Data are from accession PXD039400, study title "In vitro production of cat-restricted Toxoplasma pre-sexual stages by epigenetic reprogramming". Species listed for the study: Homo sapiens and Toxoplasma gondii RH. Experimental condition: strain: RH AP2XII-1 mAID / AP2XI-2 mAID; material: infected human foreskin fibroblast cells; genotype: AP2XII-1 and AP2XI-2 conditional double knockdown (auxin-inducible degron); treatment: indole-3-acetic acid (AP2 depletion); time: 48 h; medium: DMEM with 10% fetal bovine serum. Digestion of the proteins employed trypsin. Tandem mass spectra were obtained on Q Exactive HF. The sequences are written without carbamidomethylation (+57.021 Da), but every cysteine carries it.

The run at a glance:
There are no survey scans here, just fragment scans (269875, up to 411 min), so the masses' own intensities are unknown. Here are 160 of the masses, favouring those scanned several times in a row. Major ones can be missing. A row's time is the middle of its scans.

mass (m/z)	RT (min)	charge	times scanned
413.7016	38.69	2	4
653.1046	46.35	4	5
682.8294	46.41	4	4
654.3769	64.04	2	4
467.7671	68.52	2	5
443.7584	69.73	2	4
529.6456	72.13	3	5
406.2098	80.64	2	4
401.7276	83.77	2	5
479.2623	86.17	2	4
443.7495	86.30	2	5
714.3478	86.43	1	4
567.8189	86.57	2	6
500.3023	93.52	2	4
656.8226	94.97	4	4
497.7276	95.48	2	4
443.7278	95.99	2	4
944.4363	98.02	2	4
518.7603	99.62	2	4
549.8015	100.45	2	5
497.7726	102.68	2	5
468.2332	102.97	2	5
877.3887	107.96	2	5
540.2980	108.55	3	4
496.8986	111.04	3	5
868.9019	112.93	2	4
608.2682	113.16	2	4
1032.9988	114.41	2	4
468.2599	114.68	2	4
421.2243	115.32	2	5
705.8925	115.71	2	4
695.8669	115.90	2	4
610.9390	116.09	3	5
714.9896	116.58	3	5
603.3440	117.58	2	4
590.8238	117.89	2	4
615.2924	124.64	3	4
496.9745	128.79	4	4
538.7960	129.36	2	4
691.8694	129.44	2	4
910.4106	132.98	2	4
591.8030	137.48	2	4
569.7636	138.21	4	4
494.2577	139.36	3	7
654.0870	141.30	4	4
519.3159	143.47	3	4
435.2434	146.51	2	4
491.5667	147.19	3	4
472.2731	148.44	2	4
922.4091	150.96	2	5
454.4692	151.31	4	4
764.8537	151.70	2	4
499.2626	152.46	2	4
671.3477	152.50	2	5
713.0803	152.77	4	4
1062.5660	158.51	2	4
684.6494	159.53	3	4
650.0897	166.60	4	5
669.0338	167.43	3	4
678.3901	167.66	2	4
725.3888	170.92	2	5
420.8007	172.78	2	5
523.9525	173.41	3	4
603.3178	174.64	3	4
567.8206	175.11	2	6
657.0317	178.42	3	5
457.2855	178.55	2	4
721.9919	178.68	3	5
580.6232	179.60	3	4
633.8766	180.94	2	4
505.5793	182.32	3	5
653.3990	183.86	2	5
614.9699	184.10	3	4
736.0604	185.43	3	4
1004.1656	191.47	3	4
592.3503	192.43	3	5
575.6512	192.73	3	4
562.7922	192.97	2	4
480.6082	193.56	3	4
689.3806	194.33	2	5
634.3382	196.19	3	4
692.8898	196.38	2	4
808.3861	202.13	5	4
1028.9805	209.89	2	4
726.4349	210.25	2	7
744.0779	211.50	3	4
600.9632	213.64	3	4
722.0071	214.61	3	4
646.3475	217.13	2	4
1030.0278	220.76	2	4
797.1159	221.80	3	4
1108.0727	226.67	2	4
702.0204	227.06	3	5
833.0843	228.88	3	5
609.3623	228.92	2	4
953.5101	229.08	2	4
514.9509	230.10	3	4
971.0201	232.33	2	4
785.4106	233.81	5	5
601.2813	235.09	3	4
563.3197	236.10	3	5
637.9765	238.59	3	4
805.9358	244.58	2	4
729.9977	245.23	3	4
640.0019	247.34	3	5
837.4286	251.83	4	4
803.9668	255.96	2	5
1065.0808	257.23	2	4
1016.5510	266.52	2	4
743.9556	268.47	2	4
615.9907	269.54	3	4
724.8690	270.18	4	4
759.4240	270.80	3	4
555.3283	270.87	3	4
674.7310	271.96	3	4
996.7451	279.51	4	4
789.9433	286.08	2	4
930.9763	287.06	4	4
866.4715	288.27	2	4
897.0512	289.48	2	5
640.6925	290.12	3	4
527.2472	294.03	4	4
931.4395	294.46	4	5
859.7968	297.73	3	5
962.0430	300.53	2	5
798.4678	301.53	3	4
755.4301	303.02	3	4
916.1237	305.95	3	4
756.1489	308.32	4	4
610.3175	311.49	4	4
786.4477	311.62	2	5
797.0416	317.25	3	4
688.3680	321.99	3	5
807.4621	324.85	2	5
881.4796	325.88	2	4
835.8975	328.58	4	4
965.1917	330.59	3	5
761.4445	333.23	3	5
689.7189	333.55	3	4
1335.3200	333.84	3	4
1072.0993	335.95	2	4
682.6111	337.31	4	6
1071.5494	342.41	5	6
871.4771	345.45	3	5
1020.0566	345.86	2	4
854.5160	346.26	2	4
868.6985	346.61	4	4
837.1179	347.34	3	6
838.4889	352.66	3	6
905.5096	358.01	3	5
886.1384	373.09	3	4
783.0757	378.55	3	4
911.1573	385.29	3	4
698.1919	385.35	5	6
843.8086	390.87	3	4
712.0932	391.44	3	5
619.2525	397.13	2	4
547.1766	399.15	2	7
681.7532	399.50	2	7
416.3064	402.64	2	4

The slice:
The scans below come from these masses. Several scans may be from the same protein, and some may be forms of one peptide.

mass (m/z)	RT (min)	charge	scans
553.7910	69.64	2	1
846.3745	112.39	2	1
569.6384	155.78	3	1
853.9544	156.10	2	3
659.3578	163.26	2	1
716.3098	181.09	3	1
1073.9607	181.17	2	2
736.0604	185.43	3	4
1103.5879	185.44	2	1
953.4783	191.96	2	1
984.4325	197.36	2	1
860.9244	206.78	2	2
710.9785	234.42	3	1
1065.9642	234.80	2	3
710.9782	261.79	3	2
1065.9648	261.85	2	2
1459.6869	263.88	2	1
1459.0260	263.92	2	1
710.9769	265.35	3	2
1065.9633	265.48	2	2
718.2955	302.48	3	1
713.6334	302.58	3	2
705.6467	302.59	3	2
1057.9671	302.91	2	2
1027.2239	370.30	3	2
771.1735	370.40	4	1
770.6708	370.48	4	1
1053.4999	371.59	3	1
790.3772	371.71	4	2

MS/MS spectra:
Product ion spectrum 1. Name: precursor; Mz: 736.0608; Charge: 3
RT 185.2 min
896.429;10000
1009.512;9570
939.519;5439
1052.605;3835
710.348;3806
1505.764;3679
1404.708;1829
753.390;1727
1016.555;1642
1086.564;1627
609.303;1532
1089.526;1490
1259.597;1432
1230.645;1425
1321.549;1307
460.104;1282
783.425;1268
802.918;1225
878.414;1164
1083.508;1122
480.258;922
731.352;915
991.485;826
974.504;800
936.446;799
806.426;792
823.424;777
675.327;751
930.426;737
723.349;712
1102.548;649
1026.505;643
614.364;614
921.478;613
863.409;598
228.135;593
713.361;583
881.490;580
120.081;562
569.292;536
Peak labels:
- y(8), 1016.555
- y(10), 1230.645
- y(12), 1404.708
- y(13), 1505.764
- y(13)²⁺, 753.390
- y(14)²⁺, 802.918
- b(3), 228.135
- immonium F, 120.081
Match: GVAINFVTSSDVEQLKEIEK, very likely
Source protein: RNA helicase (BN1205_001330, A0A0F7VFL4, Toxoplasma gondii)

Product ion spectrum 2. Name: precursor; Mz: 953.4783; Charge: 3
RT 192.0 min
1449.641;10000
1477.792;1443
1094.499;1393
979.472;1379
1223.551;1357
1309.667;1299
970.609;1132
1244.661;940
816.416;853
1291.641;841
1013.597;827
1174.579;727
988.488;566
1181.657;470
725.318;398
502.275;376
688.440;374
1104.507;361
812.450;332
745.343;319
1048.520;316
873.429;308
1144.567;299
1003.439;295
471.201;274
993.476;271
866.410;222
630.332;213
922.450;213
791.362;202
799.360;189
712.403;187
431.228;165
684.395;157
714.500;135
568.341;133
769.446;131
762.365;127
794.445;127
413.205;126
Peak labels:
- y(3), 431.228
- y(4), 502.275
- y(5), 630.332
- y(6), 816.416
- y(7), 979.472
- y(8), 1094.499
- y(9), 1223.551
- y(11), 1449.641
- y(11)²⁺, 725.318
- b(7), 684.395
- b(8), 812.450
- b(11), 1181.657
- b(8)-H2O, 794.445
Match: LEVGTLAQIQQQVPEEDYWQAQQR isolated at M+1, very likely
Source protein: Putative transmembrane protein (BN1205_096980, B6K8Y3, Toxoplasma gondii)

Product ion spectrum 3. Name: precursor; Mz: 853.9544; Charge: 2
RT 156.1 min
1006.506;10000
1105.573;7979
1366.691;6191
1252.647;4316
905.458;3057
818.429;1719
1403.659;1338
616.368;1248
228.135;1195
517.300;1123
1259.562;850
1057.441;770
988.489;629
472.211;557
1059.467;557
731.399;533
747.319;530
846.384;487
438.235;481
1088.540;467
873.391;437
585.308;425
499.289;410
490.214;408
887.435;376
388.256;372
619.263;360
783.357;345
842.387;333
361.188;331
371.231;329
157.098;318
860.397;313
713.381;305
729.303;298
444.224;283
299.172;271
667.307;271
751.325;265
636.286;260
Relative to scan 1, the neutral mass is about 499.27 Da lighter. The peaks in common include that scan's b(3). Moved by the same mass: that scan's y(8) to 517.300 (y(4) here), y(12) to 905.458 (y(8) here), y(13) to 1006.506 (y(9) here).
Peak labels:
- y(3), 388.256
- y(4), 517.300
- y(5), 616.368
- y(6), 731.399
- y(7), 818.429
- y(8), 905.458
- y(9), 1006.506
- y(10), 1105.573
- y(11), 1252.647
- y(12), 1366.691
- b(2), 157.098
- b(3), 228.135
- y(3)-NH3, 371.231
- y(4)-H2O, 499.289
- y(6)-H2O, 713.381
- y(8)-H2O²⁺, 444.224
- y(9)-H2O, 988.489
- y(10)-NH3, 1088.540
- b(5)-NH3, 438.235
- b(6)-NH3, 585.308
- internal AIN, 299.172
- internal NFV, 361.188
Match: GVAINFVTSSDVEQLK, near certain
Source protein: RNA helicase (BN1205_001330, A0A0F7VFL4, Toxoplasma gondii)

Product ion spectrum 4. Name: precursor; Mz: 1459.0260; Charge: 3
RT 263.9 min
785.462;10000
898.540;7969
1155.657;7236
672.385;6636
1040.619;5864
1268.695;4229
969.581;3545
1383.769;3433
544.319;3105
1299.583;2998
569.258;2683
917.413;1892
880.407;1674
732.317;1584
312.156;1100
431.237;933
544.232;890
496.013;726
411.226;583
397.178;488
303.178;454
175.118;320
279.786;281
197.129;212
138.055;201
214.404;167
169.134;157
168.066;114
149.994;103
Peak labels:
- y(1), 175.118
- y(2), 303.178
- y(3), 431.237
- y(4), 544.319
- y(5), 672.385
- y(6), 785.462
- y(7), 898.540
- y(8), 969.581
- y(9), 1040.619
- y(10), 1155.657
- y(12), 1383.769
- internal PV-CO, 169.134
- internal PV, 197.129
- internal PVD, 312.156
- internal PVDV, 411.226
- internal PVDEQ, 569.258
Match: EANEPSTEEQSGVYPVDEQPVDVSSETSDLDAALLQLQQR isolated at M+1, likely; EAN[+0.9840]EPSTEEQSGVYPVDEQPVDVSSETSDLDAALLQLQQR, long shot
The 1 Da shift has two readings: isotope or deamidation.
Source protein: Putative transmembrane protein (BN1205_096980, B6K8Y3, Toxoplasma gondii)

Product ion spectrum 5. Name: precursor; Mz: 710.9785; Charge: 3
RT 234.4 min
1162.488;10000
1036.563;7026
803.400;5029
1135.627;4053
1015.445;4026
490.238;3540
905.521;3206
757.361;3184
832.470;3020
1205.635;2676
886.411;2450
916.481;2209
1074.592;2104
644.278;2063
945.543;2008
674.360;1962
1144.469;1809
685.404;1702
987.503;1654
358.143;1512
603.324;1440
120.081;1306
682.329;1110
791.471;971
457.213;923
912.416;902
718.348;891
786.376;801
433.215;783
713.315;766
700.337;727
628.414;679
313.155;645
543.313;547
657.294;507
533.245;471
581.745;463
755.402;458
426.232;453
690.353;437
Peak labels:
- y(2), 313.155
- b(5), 644.278
- b(6), 757.361
- b(7), 886.411
- b(8), 1015.445
- b(9), 1162.488
- b(9)²⁺, 581.745
- b(9)-H2O, 1144.469
- internal PME, 358.143
- internal PMEV, 457.213
- internal PMEVAE, 657.294
- immonium F, 120.081
Match: HYNTQIEEM[+15.9949]PMEVAEFF, very likely
Source protein: RNA helicase (BN1205_001330, A0A0F7VFL4, Toxoplasma gondii)

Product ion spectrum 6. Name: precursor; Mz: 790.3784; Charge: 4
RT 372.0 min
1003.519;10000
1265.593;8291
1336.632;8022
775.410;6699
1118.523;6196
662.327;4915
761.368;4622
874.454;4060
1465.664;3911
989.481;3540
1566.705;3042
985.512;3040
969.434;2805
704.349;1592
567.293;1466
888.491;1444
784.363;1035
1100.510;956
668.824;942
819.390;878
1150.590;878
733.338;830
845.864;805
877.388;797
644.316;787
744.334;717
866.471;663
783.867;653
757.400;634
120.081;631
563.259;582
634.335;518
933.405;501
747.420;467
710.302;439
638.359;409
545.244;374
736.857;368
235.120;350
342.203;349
Peak labels:
- y(5), 567.293
- y(6), 704.349
- y(7), 761.368
- y(8), 874.454
- y(9), 989.481
- y(10), 1118.523
- y(11), 1265.593
- y(12), 1336.632
- y(12)²⁺, 668.824
- y(13), 1465.664
- y(13)²⁺, 733.338
- y(14), 1566.705
- y(14)²⁺, 783.867
- y(15)²⁺, 819.390
- y(18)²⁺, 969.434
- b(2), 235.120
- b(6), 563.259
- b(7), 662.327
- b(8), 775.410
- b(9), 888.491
- b(10), 1003.519
- b(11), 1150.590
- y(10)-H2O, 1100.510
- b(6)-H2O, 545.244
- b(7)-H2O, 644.316
- b(8)-H2O, 757.400
- b(10)-H2O, 985.512
- a(7), 634.335
- a(8), 747.420
- internal LLD, 342.203
- immonium F, 120.081
- y(14)²⁺ isotope, 784.363
Match: HPGGVDVLLDFAGQDATEAFEDIGHSFSAR, near certain
Source protein: Cytochrome b5 family heme/steroid binding domain-containing protein (BN1205_055350, B9PX54, Toxoplasma gondii)

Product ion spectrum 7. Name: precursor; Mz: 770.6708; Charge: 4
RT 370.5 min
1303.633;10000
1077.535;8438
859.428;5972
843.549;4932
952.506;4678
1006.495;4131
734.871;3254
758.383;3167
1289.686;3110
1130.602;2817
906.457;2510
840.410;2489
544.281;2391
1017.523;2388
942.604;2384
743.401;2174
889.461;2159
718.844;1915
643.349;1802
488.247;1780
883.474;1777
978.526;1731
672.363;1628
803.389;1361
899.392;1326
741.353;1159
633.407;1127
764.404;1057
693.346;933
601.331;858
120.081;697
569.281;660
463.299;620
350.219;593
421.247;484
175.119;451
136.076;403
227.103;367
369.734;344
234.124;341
Peak labels:
- y(1), 175.119
- y(5), 544.281
- y(6), 643.349
- y(7), 758.383
- y(8), 859.428
- y(9), 1006.495
- y(10), 1077.535
- y(12), 1303.633
- b(3), 350.219
- b(4), 463.299
- b(6), 633.407
- b(8), 843.549
- b(9), 942.604
- y(7)-NH3, 741.353
- internal PE, 227.103
- immonium F, 120.081
Match: VIHILGPLVAETLVSSFPEAFTDVSQGPR, very likely
Source protein: Putative transmembrane protein (BN1205_096980, B6K8Y3, Toxoplasma gondii)

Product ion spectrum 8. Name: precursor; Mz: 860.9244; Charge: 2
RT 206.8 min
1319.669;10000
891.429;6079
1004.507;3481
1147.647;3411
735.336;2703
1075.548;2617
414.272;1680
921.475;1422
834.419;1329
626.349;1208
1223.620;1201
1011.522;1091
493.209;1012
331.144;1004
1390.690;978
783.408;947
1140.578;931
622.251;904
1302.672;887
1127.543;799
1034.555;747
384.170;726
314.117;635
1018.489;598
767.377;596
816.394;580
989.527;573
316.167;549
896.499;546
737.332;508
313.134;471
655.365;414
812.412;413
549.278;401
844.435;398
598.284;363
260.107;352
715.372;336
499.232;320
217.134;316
Peak labels:
- y(4), 493.209
- y(5), 622.251
- y(6), 735.336
- y(8), 891.429
- y(9), 1004.507
- y(10), 1075.548
- y(12), 1319.669
- b(2), 260.107
- b(3), 331.144
- b(5), 499.232
- y(7)-H2O, 816.394
- b(3)-H2O, 313.134
- b(3)-NH3, 314.117
- b(4)-H2O, 384.170
- b(8)-H2O, 812.412
- internal APF, 316.167
Match: QMAAPFAIGVLEGCEK, near certain
Source protein: Cytochrome b5 family heme/steroid binding domain-containing protein (BN1205_055350, B9PX54, Toxoplasma gondii)

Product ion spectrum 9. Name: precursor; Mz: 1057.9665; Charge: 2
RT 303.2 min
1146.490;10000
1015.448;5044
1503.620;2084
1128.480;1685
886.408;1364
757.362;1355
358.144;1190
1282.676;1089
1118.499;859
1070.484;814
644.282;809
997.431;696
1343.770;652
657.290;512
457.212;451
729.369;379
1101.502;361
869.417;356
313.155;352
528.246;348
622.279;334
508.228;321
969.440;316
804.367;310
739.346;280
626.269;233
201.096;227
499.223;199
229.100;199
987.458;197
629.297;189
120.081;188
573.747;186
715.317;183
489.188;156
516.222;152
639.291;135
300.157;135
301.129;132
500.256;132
Relative to scan 5, the neutral mass is about 16.00 Da lighter. The peaks in common include that scan's b(5), b(6), b(7), b(8) and y(2). Shifted by that mass, divided by the ion's charge: that scan's b(9) to 1146.490, b(9)²⁺ to 573.747.
Peak labels:
- y(2), 313.155
- y(8), 969.440
- b(2), 301.129
- b(4), 516.222
- b(5), 644.282
- b(6), 757.362
- b(7), 886.408
- b(8), 1015.448
- b(8)²⁺, 508.228
- b(9), 1146.490
- b(9)²⁺, 573.747
- b(10)²⁺, 622.279
- b(12), 1503.620
- b(5)-H2O, 626.269
- b(6)-H2O, 739.346
- b(8)-H2O, 997.431
- b(8)-H2O²⁺, 499.223
- b(9)-H2O, 1128.480
- a(6), 729.369
- a(8), 987.458
- a(9), 1118.499
- internal MP, 229.100
- internal EVA, 300.157
- internal EMP, 358.144
- internal PMEV, 457.212
- internal PMEVA, 528.246
- internal PMEVAE, 657.290
- immonium F, 120.081
Match: HYNTQIEEMPMEVAEFF, near certain
Source protein: RNA helicase (BN1205_001330, A0A0F7VFL4, Toxoplasma gondii)

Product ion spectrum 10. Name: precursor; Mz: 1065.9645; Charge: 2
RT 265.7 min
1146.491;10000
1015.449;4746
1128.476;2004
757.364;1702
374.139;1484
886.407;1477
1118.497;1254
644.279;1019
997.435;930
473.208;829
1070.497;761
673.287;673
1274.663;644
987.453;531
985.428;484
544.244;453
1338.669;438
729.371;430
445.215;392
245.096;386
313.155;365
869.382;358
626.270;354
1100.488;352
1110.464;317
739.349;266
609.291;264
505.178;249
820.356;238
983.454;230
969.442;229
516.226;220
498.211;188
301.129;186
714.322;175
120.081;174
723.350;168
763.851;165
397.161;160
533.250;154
The same neutral mass as scan 5, at another charge, but 31 min later. A modification may sit on another residue here, which would move the fragments between the two sites. Recurring here: that scan's b(5), b(6), b(7), b(8) and y(2).
Peak labels:
- y(2), 313.155
- y(8), 985.428
- b(2), 301.129
- b(4), 516.226
- b(5), 644.279
- b(6), 757.364
- b(7), 886.407
- b(8), 1015.449
- b(9), 1146.491
- b(3)-H2O, 397.161
- b(4)-H2O, 498.211
- b(5)-H2O, 626.270
- b(6)-H2O, 739.349
- b(7)-NH3, 869.382
- b(8)-H2O, 997.435
- b(9)-H2O, 1128.476
- a(6), 729.371
- a(8), 987.453
- a(9), 1118.497
- internal PM[+15.9949], 245.096
- internal PM[+15.9949]E, 374.139
- internal PM[+15.9949]EV, 473.208
- internal EMPM[+15.9949], 505.178
- internal PM[+15.9949]EVA, 544.244
- internal PM[+15.9949]EVAE, 673.287
- immonium F, 120.081
Match: HYNTQIEEMPM[+15.9949]EVAEFF, near certain
Source protein: RNA helicase (BN1205_001330, A0A0F7VFL4, Toxoplasma gondii)

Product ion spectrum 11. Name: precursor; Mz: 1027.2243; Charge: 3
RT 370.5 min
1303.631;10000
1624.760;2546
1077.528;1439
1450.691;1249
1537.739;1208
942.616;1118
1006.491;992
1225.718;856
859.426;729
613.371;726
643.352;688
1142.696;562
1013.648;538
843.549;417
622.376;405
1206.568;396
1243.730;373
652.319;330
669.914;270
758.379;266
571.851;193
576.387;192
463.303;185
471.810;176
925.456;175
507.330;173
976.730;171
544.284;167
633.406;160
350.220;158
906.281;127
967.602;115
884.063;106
The same neutral mass as scan 7, at another charge and at about the same time. Recurring here: that scan's b(9), y(5), y(6), y(7), y(8), y(9), y(10) and y(12).
Peak labels:
- y(5), 544.284
- y(6), 643.352
- y(7), 758.379
- y(8), 859.426
- y(9), 1006.491
- y(10), 1077.528
- y(11), 1206.568
- y(12), 1303.631
- y(12)²⁺, 652.319
- y(13), 1450.691
- y(14), 1537.739
- y(15), 1624.760
- b(3), 350.220
- b(4), 463.303
- b(5), 576.387
- b(6), 633.406
- b(8), 843.549
- b(9), 942.616
- b(9)²⁺, 471.810
- b(10), 1013.648
- b(10)²⁺, 507.330
- b(11), 1142.696
- b(11)²⁺, 571.851
- b(12), 1243.730
- b(12)²⁺, 622.376
- b(12)-H2O, 1225.718
- b(12)-H2O²⁺, 613.371
- b(13)-H2O²⁺, 669.914
Match: VIHILGPLVAETLVSSFPEAFTDVSQGPR, near certain
Source protein: Putative transmembrane protein (BN1205_096980, B6K8Y3, Toxoplasma gondii)

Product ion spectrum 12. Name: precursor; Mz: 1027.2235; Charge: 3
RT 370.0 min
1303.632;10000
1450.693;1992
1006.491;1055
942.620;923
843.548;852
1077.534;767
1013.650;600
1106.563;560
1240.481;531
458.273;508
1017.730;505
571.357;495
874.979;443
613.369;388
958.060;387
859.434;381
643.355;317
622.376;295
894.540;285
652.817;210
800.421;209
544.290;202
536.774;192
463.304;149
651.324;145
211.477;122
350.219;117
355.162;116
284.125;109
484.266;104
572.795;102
Same precursor as scan 11. The peaks in common include that scan's b(12)²⁺, y(5), y(6), y(8), y(9), y(10), y(12) and y(13).
Peak labels:
- y(5), 544.290
- y(6), 643.355
- y(8), 859.434
- y(9), 1006.491
- y(10), 1077.534
- y(12), 1303.632
- y(13), 1450.693
- b(3), 350.219
- b(4), 463.304
- b(8), 843.548
- b(9), 942.620
- b(10), 1013.650
- b(12)²⁺, 622.376
- b(12)-H2O²⁺, 613.369
Match: VIHILGPLVAETLVSSFPEAFTDVSQGPR, very likely
Source protein: Putative transmembrane protein (BN1205_096980, B6K8Y3, Toxoplasma gondii)

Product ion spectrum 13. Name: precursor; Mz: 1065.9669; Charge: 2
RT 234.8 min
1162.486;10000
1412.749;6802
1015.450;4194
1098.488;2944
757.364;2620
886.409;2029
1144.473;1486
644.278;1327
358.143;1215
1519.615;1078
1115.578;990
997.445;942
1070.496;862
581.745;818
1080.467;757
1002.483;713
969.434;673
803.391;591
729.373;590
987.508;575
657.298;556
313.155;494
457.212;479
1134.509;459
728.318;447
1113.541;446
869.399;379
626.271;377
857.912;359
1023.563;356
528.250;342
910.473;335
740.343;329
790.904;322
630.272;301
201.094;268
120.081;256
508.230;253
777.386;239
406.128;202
The same precursor as scan 10, but 31 min earlier. A modification may sit on another residue here, which would move the fragments between the two sites. Recurring here: scan 10's b(5), b(6), b(7), b(8) and y(2).
Peak labels:
- y(2), 313.155
- y(8), 969.434
- b(5), 644.278
- b(6), 757.364
- b(7), 886.409
- b(8), 1015.450
- b(8)²⁺, 508.230
- b(9), 1162.486
- b(9)²⁺, 581.745
- b(10)²⁺, 630.272
- b(12), 1519.615
- b(5)-H2O, 626.271
- b(6)-NH3, 740.343
- b(8)-H2O, 997.445
- b(9)-CH4SO, 1098.488
- b(9)-H2O, 1144.473
- a(6), 729.373
- internal PME, 358.143
- internal EEM[+15.9949], 406.128
- internal PMEV, 457.212
- internal PMEVA, 528.250
- immonium F, 120.081
Match: HYNTQIEEM[+15.9949]PMEVAEFF, near certain
Source protein: RNA helicase (BN1205_001330, A0A0F7VFL4, Toxoplasma gondii)

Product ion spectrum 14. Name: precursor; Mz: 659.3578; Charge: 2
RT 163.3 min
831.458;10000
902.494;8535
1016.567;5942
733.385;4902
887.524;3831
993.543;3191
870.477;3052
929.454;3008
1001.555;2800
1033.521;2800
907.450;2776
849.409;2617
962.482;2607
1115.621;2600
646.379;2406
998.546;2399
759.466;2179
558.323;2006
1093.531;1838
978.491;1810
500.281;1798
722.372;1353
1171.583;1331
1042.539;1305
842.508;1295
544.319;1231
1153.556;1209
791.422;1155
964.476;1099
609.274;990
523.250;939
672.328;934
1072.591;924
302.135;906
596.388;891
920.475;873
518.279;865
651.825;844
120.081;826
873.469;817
Peak labels:
- y(4), 518.279
- y(5), 646.379
- y(6), 759.466
- y(7), 887.524
- y(8), 1016.567
- y(9), 1115.621
- y(9)²⁺, 558.323
- b(3), 302.135
- b(6), 672.328
- b(8), 929.454
- b(9), 1042.539
- b(10), 1171.583
- y(4)-H2O, 500.281
- y(7)-NH3, 870.477
- y(8)-H2O, 998.546
- b(10)-H2O, 1153.556
Match: SDVEQLKEIEK, very likely
Source protein: RNA helicase (BN1205_001330, A0A0F7VFL4, Toxoplasma gondii)

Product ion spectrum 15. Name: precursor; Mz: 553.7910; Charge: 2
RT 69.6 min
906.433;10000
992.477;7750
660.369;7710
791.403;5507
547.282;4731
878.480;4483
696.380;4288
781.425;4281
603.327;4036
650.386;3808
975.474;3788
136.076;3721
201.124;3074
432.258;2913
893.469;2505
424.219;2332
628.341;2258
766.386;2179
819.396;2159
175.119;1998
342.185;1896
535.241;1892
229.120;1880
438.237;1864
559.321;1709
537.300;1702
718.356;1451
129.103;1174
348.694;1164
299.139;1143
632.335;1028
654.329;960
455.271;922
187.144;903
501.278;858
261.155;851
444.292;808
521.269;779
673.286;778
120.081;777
Peak labels:
- y(1), 175.119
- y(4), 432.258
- y(5), 547.282
- y(6), 660.369
- y(7), 791.403
- y(9), 992.477
- b(2), 201.124
Match: LSNMLDSAVR isolated at M+1, near certain
Source protein: Putative transmembrane protein (BN1205_096980, B6K8Y3, Toxoplasma gondii)

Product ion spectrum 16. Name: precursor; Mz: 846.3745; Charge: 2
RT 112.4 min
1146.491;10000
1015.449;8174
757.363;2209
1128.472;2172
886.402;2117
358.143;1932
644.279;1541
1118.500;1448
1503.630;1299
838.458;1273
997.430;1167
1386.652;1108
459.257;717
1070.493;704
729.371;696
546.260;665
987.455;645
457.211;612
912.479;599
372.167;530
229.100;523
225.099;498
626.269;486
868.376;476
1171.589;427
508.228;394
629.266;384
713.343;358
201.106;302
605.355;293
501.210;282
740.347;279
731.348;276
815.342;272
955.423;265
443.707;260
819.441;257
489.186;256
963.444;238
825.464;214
Compared with scan 9, the neutral mass is about 423.18 Da lighter. Recurring here: that scan's b(5), b(6), b(7), b(8), b(8)²⁺, b(9) and b(12). Moved by the same mass: scan 9's y(8) to 546.260 (y(5) here).
Peak labels:
- y(5), 546.260
- b(5), 644.279
- b(6), 757.363
- b(7), 886.402
- b(7)²⁺, 443.707
- b(8), 1015.449
- b(8)²⁺, 508.228
- b(9), 1146.491
- b(12), 1503.630
- b(5)-H2O, 626.269
- b(8)-H2O, 997.430
- b(9)-H2O, 1128.472
- a(6), 729.371
- a(8), 987.455
- a(9), 1118.500
- internal MP-CO, 201.106
- internal MP, 229.100
- internal EMP, 358.143
- internal PMEV, 457.211
- internal EMPM, 489.186
Match: HYNTQIEEMPMEVA, very likely
Source protein: RNA helicase (BN1205_001330, A0A0F7VFL4, Toxoplasma gondii)

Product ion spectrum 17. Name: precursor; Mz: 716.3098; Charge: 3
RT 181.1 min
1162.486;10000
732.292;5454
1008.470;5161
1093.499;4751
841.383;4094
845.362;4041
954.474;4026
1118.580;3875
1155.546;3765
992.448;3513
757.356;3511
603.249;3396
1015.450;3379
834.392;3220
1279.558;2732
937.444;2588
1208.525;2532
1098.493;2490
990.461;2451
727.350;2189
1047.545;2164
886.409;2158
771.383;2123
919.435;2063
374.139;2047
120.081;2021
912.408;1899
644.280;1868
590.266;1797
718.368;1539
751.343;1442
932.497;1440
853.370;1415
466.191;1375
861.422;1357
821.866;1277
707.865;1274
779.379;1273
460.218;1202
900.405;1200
Against scan 13, this peptide measures about 15.99 Da heavier. Recurring here: that scan's b(5), b(7), b(8) and b(9).
Peak labels:
- b(5), 644.280
- b(7), 886.409
- b(8), 1015.450
- b(9), 1162.486
- b(14)²⁺, 853.370
- b(9)-CH4SO, 1098.493
- internal EM[+15.9949]P, 374.139
- immonium F, 120.081
Match: HYNTQIEEM[+15.9949]PM[+15.9949]EVAEFF, very likely
Source protein: RNA helicase (BN1205_001330, A0A0F7VFL4, Toxoplasma gondii)
Further peaks fit a co-eluting peptide: M[+15.9949]VM[+15.9949]PVPFFNVINGGSHAGNK, 3+, precursor 716.69. Ions: b(5) 590.266, y(8) 727.350, b(7) 834.392, y(10) 954.474

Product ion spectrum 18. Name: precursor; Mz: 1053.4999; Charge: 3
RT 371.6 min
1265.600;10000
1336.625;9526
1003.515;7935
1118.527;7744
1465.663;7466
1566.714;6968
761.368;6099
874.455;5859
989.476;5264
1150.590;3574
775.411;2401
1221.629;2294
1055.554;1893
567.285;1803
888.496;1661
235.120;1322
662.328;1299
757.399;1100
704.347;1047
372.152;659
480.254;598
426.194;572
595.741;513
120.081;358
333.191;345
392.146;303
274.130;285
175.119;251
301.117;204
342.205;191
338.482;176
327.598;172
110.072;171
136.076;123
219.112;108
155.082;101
Same neutral mass as scan 6, in a different charge state and at about the same time. Shared peaks include scan 6's y(7), y(8), y(9), y(10), y(11), y(12), y(13) and y(14).
Peak labels:
- y(1), 175.119
- y(3), 333.191
- y(4), 480.254
- y(5), 567.285
- y(6), 704.347
- y(7), 761.368
- y(8), 874.455
- y(9), 989.476
- y(10), 1118.527
- y(11), 1265.600
- y(12), 1336.625
- y(13), 1465.663
- y(14), 1566.714
- b(2), 235.120
- b(7), 662.328
- b(8), 775.411
- b(9), 888.496
- b(10), 1003.515
- b(11), 1150.590
- b(12), 1221.629
- b(3)-H2O, 274.130
- b(8)-H2O, 757.399
- internal PG, 155.082
- internal FA, 219.112
- internal GQD, 301.117
- internal LLD, 342.205
- internal AGQD, 372.152
- internal FED, 392.146
- immonium H, 110.072
- immonium F, 120.081
Match: HPGGVDVLLDFAGQDATEAFEDIGHSFSAR, near certain
Source protein: Cytochrome b5 family heme/steroid binding domain-containing protein (BN1205_055350, B9PX54, Toxoplasma gondii)

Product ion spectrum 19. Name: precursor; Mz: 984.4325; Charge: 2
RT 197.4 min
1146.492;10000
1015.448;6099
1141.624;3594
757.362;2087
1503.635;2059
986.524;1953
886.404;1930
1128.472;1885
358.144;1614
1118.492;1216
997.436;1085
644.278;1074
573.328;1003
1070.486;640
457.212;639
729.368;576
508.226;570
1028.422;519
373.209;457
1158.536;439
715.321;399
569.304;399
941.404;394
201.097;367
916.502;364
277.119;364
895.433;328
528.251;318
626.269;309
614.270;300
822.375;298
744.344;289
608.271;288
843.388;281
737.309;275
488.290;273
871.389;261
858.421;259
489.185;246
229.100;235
Against scan 9, this peptide measures about 147.07 Da lighter. The peaks in common include scan 9's b(5), b(6), b(7), b(8), b(8)²⁺, b(9) and b(12). Moved by the same mass: that scan's y(8) to 822.375 (y(7) here).
Peak labels:
- y(7), 822.375
- b(5), 644.278
- b(6), 757.362
- b(7), 886.404
- b(8), 1015.448
- b(8)²⁺, 508.226
- b(9), 1146.492
- b(12), 1503.635
- y(2)-H2O, 277.119
- b(5)-H2O, 626.269
- b(8)-H2O, 997.436
- b(9)-H2O, 1128.472
- a(6), 729.368
- a(9), 1118.492
- internal MP, 229.100
- internal EMP, 358.144
- internal PMEV, 457.212
- internal EMPM, 489.185
- internal PMEVA, 528.251
Match: HYNTQIEEMPMEVAEF, very likely
Source protein: RNA helicase (BN1205_001330, A0A0F7VFL4, Toxoplasma gondii)

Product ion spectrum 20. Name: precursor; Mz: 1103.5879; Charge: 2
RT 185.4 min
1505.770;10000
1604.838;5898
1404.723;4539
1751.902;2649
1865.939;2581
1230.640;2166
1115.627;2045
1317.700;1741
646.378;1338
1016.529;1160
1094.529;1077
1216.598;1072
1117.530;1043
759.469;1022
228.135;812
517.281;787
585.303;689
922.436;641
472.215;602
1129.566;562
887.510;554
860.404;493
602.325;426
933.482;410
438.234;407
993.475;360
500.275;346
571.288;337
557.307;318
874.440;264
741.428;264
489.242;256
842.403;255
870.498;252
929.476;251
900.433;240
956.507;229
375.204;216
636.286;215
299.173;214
The same neutral mass as scan 1, at another charge and at about the same time. The peaks in common include that scan's b(3), y(10), y(12) and y(13).
Peak labels:
- y(5), 646.378
- y(6), 759.469
- y(7), 887.510
- y(9), 1115.627
- y(10), 1230.640
- y(11), 1317.700
- y(12), 1404.723
- y(13), 1505.770
- y(14), 1604.838
- y(15), 1751.902
- y(16), 1865.939
- y(16)²⁺, 933.482
- b(3), 228.135
- b(6), 602.325
- y(4)-H2O, 500.275
- y(7)-NH3, 870.498
- y(18)-H2O²⁺, 1016.529
- b(5)-NH3, 438.234
- b(6)-NH3, 585.303
- internal AIN, 299.173
- internal INF, 375.204
Match: GVAINFVTSSDVEQLKEIEK, near certain
Source protein: RNA helicase (BN1205_001330, A0A0F7VFL4, Toxoplasma gondii)

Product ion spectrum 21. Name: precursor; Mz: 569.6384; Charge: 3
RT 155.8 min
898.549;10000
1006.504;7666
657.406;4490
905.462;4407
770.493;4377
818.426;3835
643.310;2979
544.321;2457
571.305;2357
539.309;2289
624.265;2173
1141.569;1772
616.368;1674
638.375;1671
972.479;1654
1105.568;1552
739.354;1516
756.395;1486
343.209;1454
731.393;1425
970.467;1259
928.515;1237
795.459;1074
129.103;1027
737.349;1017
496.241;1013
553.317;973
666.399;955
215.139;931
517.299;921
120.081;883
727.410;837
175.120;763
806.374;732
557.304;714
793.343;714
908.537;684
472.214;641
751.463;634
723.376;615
Same neutral mass as scan 3, at another charge and at about the same time. Shared peaks include scan 3's y(4), y(5), y(6), y(7), y(8), y(9) and y(10).
Peak labels:
- y(4), 517.299
- y(5), 616.368
- y(6), 731.393
- y(7), 818.426
- y(8), 905.462
- y(9), 1006.504
- y(10), 1105.568
- a(2), 129.103
- immonium F, 120.081
Match: GVAINFVTSSDVEQLK, very likely
Source protein: RNA helicase (BN1205_001330, A0A0F7VFL4, Toxoplasma gondii)
Further peaks fit a co-eluting peptide: EHVEEISELFYDAK, 3+, precursor 570.28. Ions: y(4) 496.241, b(5) 624.265, y(5) 643.310, b(6) 737.349, y(6) 756.395

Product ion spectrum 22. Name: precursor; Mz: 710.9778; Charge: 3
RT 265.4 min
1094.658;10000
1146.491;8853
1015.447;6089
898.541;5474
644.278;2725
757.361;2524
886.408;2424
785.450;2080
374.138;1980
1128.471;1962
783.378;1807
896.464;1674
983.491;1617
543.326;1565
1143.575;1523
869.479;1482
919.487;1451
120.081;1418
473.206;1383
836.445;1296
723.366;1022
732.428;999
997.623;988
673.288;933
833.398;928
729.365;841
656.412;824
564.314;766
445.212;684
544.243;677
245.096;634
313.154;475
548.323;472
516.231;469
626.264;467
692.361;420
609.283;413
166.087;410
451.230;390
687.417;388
Same precursor as scan 5, but 31 min later. A modification may sit on another residue here, which would move the fragments between the two sites. Recurring here: scan 5's b(5), b(6), b(7), b(8) and y(2).
Peak labels:
- y(1), 166.087
- y(2), 313.154
- b(5), 644.278
- b(6), 757.361
- b(7), 886.408
- b(8), 1015.447
- b(9), 1146.491
- b(5)-H2O, 626.264
- b(9)-H2O, 1128.471
- a(6), 729.365
- internal PM[+15.9949]E, 374.138
- internal PM[+15.9949]EV, 473.206
- internal PM[+15.9949]EVA, 544.243
- internal PM[+15.9949]EVAE, 673.288
- immonium F, 120.081
Match: HYNTQIEEMPM[+15.9949]EVAEFF, very likely
Source protein: RNA helicase (BN1205_001330, A0A0F7VFL4, Toxoplasma gondii)

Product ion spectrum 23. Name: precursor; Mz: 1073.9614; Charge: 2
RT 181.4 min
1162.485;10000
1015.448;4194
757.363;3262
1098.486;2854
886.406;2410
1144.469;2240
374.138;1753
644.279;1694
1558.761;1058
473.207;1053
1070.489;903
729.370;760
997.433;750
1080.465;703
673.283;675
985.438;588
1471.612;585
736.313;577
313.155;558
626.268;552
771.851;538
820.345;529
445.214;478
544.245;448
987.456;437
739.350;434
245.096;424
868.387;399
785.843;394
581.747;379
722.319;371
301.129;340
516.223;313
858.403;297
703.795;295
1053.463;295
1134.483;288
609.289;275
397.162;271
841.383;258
Same neutral mass as scan 17, in a different charge state and at about the same time. The peaks in common include that scan's b(5), b(7), b(8) and b(9).
Peak labels:
- y(2), 313.155
- y(8), 985.438
- b(2), 301.129
- b(4), 516.223
- b(5), 644.279
- b(6), 757.363
- b(7), 886.406
- b(8), 1015.448
- b(9), 1162.485
- b(9)²⁺, 581.747
- b(11)²⁺, 703.795
- b(3)-H2O, 397.162
- b(5)-H2O, 626.268
- b(6)-H2O, 739.350
- b(8)-H2O, 997.433
- b(9)-CH4SO, 1098.486
- b(9)-H2O, 1144.469
- b(12)-CH4SO, 1471.612
- a(6), 729.370
- a(8), 987.456
- a(9), 1134.483
- internal M[+15.9949]P, 245.096
- internal EM[+15.9949]P, 374.138
- internal PM[+15.9949]EV, 473.207
- internal PM[+15.9949]EVA, 544.245
- internal PM[+15.9949]EVAE, 673.283
Match: HYNTQIEEM[+15.9949]PM[+15.9949]EVAEFF, near certain
Source protein: RNA helicase (BN1205_001330, A0A0F7VFL4, Toxoplasma gondii)

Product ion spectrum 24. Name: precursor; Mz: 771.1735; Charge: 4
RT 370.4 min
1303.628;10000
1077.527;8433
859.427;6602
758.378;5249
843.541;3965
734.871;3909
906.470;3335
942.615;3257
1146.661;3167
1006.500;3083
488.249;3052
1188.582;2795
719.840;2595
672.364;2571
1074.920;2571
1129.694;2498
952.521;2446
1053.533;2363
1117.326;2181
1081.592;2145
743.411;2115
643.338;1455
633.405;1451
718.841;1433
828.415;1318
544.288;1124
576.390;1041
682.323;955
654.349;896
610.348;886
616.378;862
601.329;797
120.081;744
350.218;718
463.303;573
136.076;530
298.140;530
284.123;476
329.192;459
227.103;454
Peak labels:
- y(3), 329.192
- y(5), 544.288
- y(7), 758.378
- y(8), 859.427
- y(9), 1006.500
- y(10), 1077.527
- y(12), 1303.628
- b(3), 350.218
- b(4), 463.303
- b(5), 576.390
- b(6), 633.405
- b(8), 843.541
- b(9), 942.615
- y(11)-H2O, 1188.582
- internal PE, 227.103
- internal PEA, 298.140
- immonium F, 120.081
Match: VIHILGPLVAETLVSSFPEAFTDVSQGPR isolated at M+2, very likely
Source protein: Putative transmembrane protein (BN1205_096980, B6K8Y3, Toxoplasma gondii)

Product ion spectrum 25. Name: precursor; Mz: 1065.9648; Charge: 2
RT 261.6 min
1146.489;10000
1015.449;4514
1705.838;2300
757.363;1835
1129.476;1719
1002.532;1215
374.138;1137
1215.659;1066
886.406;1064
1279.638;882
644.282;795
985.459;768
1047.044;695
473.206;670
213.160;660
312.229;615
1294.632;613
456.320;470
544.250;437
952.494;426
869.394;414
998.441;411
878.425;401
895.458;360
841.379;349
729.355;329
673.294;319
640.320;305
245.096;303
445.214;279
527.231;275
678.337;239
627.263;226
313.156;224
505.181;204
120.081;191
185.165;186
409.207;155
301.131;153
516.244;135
The same precursor as scan 10, but 4 min earlier. Recurring here: scan 10's b(2), b(5), b(6), b(7), b(8), b(9) and y(2).
Peak labels:
- y(2), 313.156
- b(2), 301.131
- b(5), 644.282
- b(6), 757.363
- b(7), 886.406
- b(8), 1015.449
- b(9), 1146.489
- internal PM[+15.9949], 245.096
- internal PM[+15.9949]E, 374.138
- internal PM[+15.9949]EV, 473.206
- internal EMPM[+15.9949], 505.181
- immonium F, 120.081
Match: HYNTQIEEMPM[+15.9949]EVAEFF, very likely
Source protein: RNA helicase (BN1205_001330, A0A0F7VFL4, Toxoplasma gondii)

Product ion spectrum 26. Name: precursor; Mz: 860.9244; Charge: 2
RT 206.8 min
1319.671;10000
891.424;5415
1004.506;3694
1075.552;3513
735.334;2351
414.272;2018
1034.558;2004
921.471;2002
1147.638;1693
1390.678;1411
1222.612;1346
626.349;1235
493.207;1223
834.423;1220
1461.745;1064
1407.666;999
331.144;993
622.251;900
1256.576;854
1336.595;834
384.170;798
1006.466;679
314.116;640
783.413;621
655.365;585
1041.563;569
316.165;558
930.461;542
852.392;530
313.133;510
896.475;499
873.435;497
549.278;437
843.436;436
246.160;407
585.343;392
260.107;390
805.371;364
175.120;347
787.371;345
Same precursor as scan 8 and at about the same time. The peaks in common include that scan's b(3), y(4), y(5), y(6), y(8), y(9), y(10) and y(12).
Peak labels:
- y(4), 493.207
- y(5), 622.251
- y(6), 735.334
- y(8), 891.424
- y(9), 1004.506
- y(10), 1075.552
- y(11), 1222.612
- y(12), 1319.671
- y(14), 1461.745
- b(2), 260.107
- b(3), 331.144
- b(3)-H2O, 313.133
- b(3)-NH3, 314.116
- b(4)-H2O, 384.170
- internal APF, 316.165
- internal PFAIGV, 585.343
Match: QMAAPFAIGVLEGCEK, near certain
Source protein: Cytochrome b5 family heme/steroid binding domain-containing protein (BN1205_055350, B9PX54, Toxoplasma gondii)

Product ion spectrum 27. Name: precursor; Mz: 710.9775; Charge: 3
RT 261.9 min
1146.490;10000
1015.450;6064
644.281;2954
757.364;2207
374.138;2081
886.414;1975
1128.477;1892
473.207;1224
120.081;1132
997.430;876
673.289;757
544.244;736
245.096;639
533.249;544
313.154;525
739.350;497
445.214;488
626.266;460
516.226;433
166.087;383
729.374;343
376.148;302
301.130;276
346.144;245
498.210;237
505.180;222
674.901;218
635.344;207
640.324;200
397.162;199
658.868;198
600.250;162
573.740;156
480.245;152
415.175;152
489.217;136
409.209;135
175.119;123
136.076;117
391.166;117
Same precursor as scan 22, but 3 min earlier. Shared peaks include scan 22's b(5), b(6), b(7), b(8), b(9), y(1) and y(2).
Peak labels:
- y(1), 166.087
- y(2), 313.154
- b(2), 301.130
- b(3), 415.175
- b(4), 516.226
- b(5), 644.281
- b(6), 757.364
- b(7), 886.414
- b(8), 1015.450
- b(9), 1146.490
- b(3)-H2O, 397.162
- b(4)-H2O, 498.210
- b(5)-H2O, 626.266
- b(6)-H2O, 739.350
- b(8)-H2O, 997.430
- b(9)-H2O, 1128.477
- a(6), 729.374
- internal PM[+15.9949], 245.096
- internal PM[+15.9949]E, 374.138
- internal PM[+15.9949]EV, 473.207
- internal EMPM[+15.9949], 505.180
- internal PM[+15.9949]EVA, 544.244
- internal PM[+15.9949]EVAE, 673.289
- immonium F, 120.081
- immonium Y, 136.076
Match: HYNTQIEEMPM[+15.9949]EVAEFF, near certain
Source protein: RNA helicase (BN1205_001330, A0A0F7VFL4, Toxoplasma gondii)

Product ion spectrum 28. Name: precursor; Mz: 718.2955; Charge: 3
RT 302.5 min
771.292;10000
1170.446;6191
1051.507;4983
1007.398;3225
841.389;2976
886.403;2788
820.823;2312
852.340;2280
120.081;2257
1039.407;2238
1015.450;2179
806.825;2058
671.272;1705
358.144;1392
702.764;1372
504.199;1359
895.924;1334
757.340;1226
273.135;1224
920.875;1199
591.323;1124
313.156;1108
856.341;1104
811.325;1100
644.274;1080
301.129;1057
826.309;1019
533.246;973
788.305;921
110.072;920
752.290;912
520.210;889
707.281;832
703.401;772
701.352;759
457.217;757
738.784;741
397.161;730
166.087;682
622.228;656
Compared with scan 9, this peptide measures about 37.95 Da heavier. The peaks in common include scan 9's b(2), b(5), b(7), b(8) and y(2). Moved by the same mass: that scan's y(8) to 1007.398.
Peak labels:
- y(1), 166.087
- y(2), 313.156
- y(8), 1007.398
- b(2), 301.129
- b(5), 644.274
- b(7), 886.403
- b(8), 1015.450
- b(12)²⁺, 771.292
- b(13)²⁺, 820.823
- b(14)²⁺, 856.341
- b(15)²⁺, 920.875
- b(3)-H2O, 397.161
- a(2), 273.135
- internal EMP, 358.144
- immonium H, 110.072
- immonium F, 120.081
Match: HYNTQIEEMPMEVAEFF + a calcium ion in place of two protons (+37.947 Da) (site open), very likely
Source protein: RNA helicase (BN1205_001330, A0A0F7VFL4, Toxoplasma gondii)

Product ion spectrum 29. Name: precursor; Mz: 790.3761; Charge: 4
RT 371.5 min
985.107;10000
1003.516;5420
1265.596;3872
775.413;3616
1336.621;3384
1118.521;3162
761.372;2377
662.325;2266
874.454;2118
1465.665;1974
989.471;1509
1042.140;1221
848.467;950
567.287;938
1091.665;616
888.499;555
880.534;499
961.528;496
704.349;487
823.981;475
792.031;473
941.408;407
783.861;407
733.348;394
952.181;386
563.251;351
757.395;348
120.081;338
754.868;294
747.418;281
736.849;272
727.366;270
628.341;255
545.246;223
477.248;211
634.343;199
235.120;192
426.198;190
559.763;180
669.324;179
Same neutral mass as scan 18, at another charge and at about the same time. Recurring here: that scan's y(6), y(7), y(8), y(9), y(10), y(11), y(12) and y(13).
Peak labels:
- y(5), 567.287
- y(6), 704.349
- y(7), 761.372
- y(8), 874.454
- y(9), 989.471
- y(10), 1118.521
- y(10)²⁺, 559.763
- y(11), 1265.596
- y(12), 1336.621
- y(13), 1465.665
- y(13)²⁺, 733.348
- y(14)²⁺, 783.861
- b(2), 235.120
- b(6), 563.251
- b(7), 662.325
- b(8), 775.413
- b(9), 888.499
- b(10), 1003.516
- b(6)-H2O, 545.246
- b(8)-H2O, 757.395
- a(8), 747.418
- internal PGGVD, 426.198
- immonium F, 120.081
Match: HPGGVDVLLDFAGQDATEAFEDIGHSFSAR, near certain
Source protein: Cytochrome b5 family heme/steroid binding domain-containing protein (BN1205_055350, B9PX54, Toxoplasma gondii)

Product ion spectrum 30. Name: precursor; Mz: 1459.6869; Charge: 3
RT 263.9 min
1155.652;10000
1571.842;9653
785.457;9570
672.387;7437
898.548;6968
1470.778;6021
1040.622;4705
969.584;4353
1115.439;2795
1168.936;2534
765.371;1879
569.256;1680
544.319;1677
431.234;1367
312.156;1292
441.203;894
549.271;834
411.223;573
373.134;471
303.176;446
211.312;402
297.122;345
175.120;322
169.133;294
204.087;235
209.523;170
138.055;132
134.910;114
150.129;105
Peak labels:
- y(1), 175.120
- y(2), 303.176
- y(3), 431.234
- y(4), 544.319
- y(5), 672.387
- y(6), 785.457
- y(7), 898.548
- y(8), 969.584
- y(9), 1040.622
- y(10), 1155.652
- y(13), 1470.778
- y(14), 1571.842
- b(10), 1115.439
- b(3)-H2O, 297.122
- internal PVD, 312.156
- internal DEQ, 373.134
- internal PVDV, 411.223
- internal PVDEQ, 569.256
Match: EANEPSTEEQSGVYPVDEQPVDVSSETSDLDAALLQLQQR isolated at M+3, likely; EANEPSTEEQSGVYPVDEQ[+0.9840]PVDVSSETSDLDAALLQLQQR isolated at M+2, long shot
The 1 Da shift has two readings: isotope or deamidation.
Source protein: Putative transmembrane protein (BN1205_096980, B6K8Y3, Toxoplasma gondii)

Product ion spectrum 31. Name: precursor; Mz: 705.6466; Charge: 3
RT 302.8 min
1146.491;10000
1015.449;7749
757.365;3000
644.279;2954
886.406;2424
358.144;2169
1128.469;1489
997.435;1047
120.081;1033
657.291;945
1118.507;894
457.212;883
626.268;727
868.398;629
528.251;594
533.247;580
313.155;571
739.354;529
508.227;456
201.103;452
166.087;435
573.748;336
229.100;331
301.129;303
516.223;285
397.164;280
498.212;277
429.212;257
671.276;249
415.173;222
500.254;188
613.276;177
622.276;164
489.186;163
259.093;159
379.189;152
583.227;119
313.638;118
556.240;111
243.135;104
Same neutral mass as scan 9, at another charge and at about the same time. Recurring here: that scan's b(6), b(7), b(8), b(8)²⁺, b(9), b(9)²⁺, b(10)²⁺ and y(2).
Peak labels:
- y(1), 166.087
- y(2), 313.155
- b(2), 301.129
- b(3), 415.173
- b(4), 516.223
- b(5), 644.279
- b(6), 757.365
- b(6)²⁺, 379.189
- b(7), 886.406
- b(8), 1015.449
- b(8)²⁺, 508.227
- b(9), 1146.491
- b(9)²⁺, 573.748
- b(10)²⁺, 622.276
- b(3)-H2O, 397.164
- b(4)-H2O, 498.212
- b(5)-H2O, 626.268
- b(5)-H2O²⁺, 313.638
- b(6)-H2O, 739.354
- b(7)-H2O, 868.398
- b(8)-H2O, 997.435
- b(9)-H2O, 1128.469
- b(10)-H2O²⁺, 613.276
- internal MP, 229.100
- internal IE, 243.135
- internal EE, 259.093
- internal EMP, 358.144
- internal PMEV, 457.212
- internal EMPM, 489.186
- internal PMEVA, 528.251
- internal PMEVAE, 657.291
- immonium F, 120.081
Match: HYNTQIEEMPMEVAEFF, near certain
Source protein: RNA helicase (BN1205_001330, A0A0F7VFL4, Toxoplasma gondii)

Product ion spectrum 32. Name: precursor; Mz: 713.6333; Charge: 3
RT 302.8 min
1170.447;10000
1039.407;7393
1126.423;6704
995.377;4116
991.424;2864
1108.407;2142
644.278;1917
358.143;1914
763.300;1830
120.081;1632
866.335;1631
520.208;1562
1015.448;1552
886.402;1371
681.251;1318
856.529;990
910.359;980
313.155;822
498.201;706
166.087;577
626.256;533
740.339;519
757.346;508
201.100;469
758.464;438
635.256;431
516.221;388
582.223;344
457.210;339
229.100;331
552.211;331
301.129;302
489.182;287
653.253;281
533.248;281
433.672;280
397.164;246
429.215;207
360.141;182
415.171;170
Relative to scan 9, the neutral mass is about 23.96 Da heavier. The peaks in common include scan 9's b(2), b(4), b(5) and y(2). Moved by the same mass, divided by the ion's charge: scan 9's b(7) to 910.359, b(8) to 1039.407, b(8)²⁺ to 520.208, b(9) to 1170.447.
Peak labels:
- y(1), 166.087
- y(2), 313.155
- b(2), 301.129
- b(3), 415.171
- b(4), 516.221
- b(5), 644.278
- b(7), 910.359
- b(8), 1039.407
- b(8)²⁺, 520.208
- b(9), 1170.447
- b(3)-H2O, 397.164
- b(6)-NH3, 740.339
- internal MP, 229.100
- internal EMP, 358.143
- internal MPM, 360.141
- internal PMEV, 457.210
- internal EMPM, 489.182
- immonium F, 120.081
Match: HYNTQIEEMPMEVAEFF, carrying an aluminium ion in place of three protons (+23.958 Da) at an undetermined site, very likely
Source protein: RNA helicase (BN1205_001330, A0A0F7VFL4, Toxoplasma gondii)

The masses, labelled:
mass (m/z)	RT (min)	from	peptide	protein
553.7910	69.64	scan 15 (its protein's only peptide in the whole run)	LSNMLDSAVR isolated at M+1	Putative transmembrane protein (B6K8Y3) (rests on one peptide)
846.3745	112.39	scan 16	HYNTQIEEMPMEVA	RNA helicase (A0A0F7VFL4)
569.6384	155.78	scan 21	GVAINFVTSSDVEQLK	RNA helicase (A0A0F7VFL4)
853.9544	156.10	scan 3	GVAINFVTSSDVEQLK	RNA helicase (A0A0F7VFL4)
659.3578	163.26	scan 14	SDVEQLKEIEK	RNA helicase (A0A0F7VFL4)
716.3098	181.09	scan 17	HYNTQIEEM[+15.9949]PM[+15.9949]EVAEFF	RNA helicase (A0A0F7VFL4)
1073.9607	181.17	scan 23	HYNTQIEEM[+15.9949]PM[+15.9949]EVAEFF	RNA helicase (A0A0F7VFL4)
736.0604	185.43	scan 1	GVAINFVTSSDVEQLKEIEK	RNA helicase (A0A0F7VFL4)
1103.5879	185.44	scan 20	GVAINFVTSSDVEQLKEIEK	RNA helicase (A0A0F7VFL4)
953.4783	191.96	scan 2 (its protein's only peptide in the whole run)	LEVGTLAQIQQQVPEEDYWQAQQR isolated at M+1	Putative transmembrane protein (B6K8Y3) (rests on one peptide)
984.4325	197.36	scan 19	HYNTQIEEMPMEVAEF	RNA helicase (A0A0F7VFL4)
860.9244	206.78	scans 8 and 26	QMAAPFAIGVLEGCEK	Cytochrome b5 family heme/steroid binding domain-containing protein (B9PX54)
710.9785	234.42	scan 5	HYNTQIEEM[+15.9949]PMEVAEFF	RNA helicase (A0A0F7VFL4)
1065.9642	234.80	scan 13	HYNTQIEEM[+15.9949]PMEVAEFF	RNA helicase (A0A0F7VFL4)
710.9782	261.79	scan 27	HYNTQIEEMPM[+15.9949]EVAEFF	RNA helicase (A0A0F7VFL4)
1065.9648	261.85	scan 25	HYNTQIEEMPM[+15.9949]EVAEFF	RNA helicase (A0A0F7VFL4)
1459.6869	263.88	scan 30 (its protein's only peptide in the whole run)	EANEPSTEEQSGVYPVDEQPVDVSSETSDLDAALLQLQQR isolated at M+3 (uncertain)	Putative transmembrane protein (B6K8Y3) (rests on one peptide)
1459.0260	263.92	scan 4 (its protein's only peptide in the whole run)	EANEPSTEEQSGVYPVDEQPVDVSSETSDLDAALLQLQQR isolated at M+1 (uncertain)	Putative transmembrane protein (B6K8Y3) (rests on one peptide)
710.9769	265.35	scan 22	HYNTQIEEMPM[+15.9949]EVAEFF	RNA helicase (A0A0F7VFL4)
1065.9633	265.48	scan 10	HYNTQIEEMPM[+15.9949]EVAEFF	RNA helicase (A0A0F7VFL4)
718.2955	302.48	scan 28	HYNTQIEEMPMEVAEFF + a calcium ion in place of two protons (+37.947 Da) (site open)	RNA helicase (A0A0F7VFL4)
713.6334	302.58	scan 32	HYNTQIEEMPMEVAEFF with an aluminium ion in place of three protons (+23.958 Da) (unlocalised)	RNA helicase (A0A0F7VFL4)
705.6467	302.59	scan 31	HYNTQIEEMPMEVAEFF	RNA helicase (A0A0F7VFL4)
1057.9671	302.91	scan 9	HYNTQIEEMPMEVAEFF	RNA helicase (A0A0F7VFL4)
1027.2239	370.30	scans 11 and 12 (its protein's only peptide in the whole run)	VIHILGPLVAETLVSSFPEAFTDVSQGPR	Putative transmembrane protein (B6K8Y3) (rests on one peptide)
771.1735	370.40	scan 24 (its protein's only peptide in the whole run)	VIHILGPLVAETLVSSFPEAFTDVSQGPR isolated at M+2	Putative transmembrane protein (B6K8Y3) (rests on one peptide)
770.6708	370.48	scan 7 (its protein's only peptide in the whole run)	VIHILGPLVAETLVSSFPEAFTDVSQGPR	Putative transmembrane protein (B6K8Y3) (rests on one peptide)
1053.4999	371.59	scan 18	HPGGVDVLLDFAGQDATEAFEDIGHSFSAR	Cytochrome b5 family heme/steroid binding domain-containing protein (B9PX54)
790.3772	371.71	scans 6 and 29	HPGGVDVLLDFAGQDATEAFEDIGHSFSAR	Cytochrome b5 family heme/steroid binding domain-containing protein (B9PX54)

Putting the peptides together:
- Scans 1, 3, 5, 9, 10, 13, 14, 16, 17, 19, 20, 21, 22, 23, 25, 27, 28, 31 and 32: 6 peptides of RNA helicase (BN1205_001330, A0A0F7VFL4, Toxoplasma gondii). These scans cover residues 376-412 of its 412 residues.
- Scans 2, 4, 7, 11, 12, 15, 24 and 30: 4 peptides of Putative transmembrane protein (BN1205_096980, B6K8Y3, Toxoplasma gondii). These scans cover residues 101-134, 138-177 and 399-427 of its 470 residues.
- Scans 6, 8, 18, 26 and 29: 2 peptides of Cytochrome b5 family heme/steroid binding domain-containing protein (BN1205_055350, B9PX54, Toxoplasma gondii). These scans cover residues 45-90 of its 143 residues.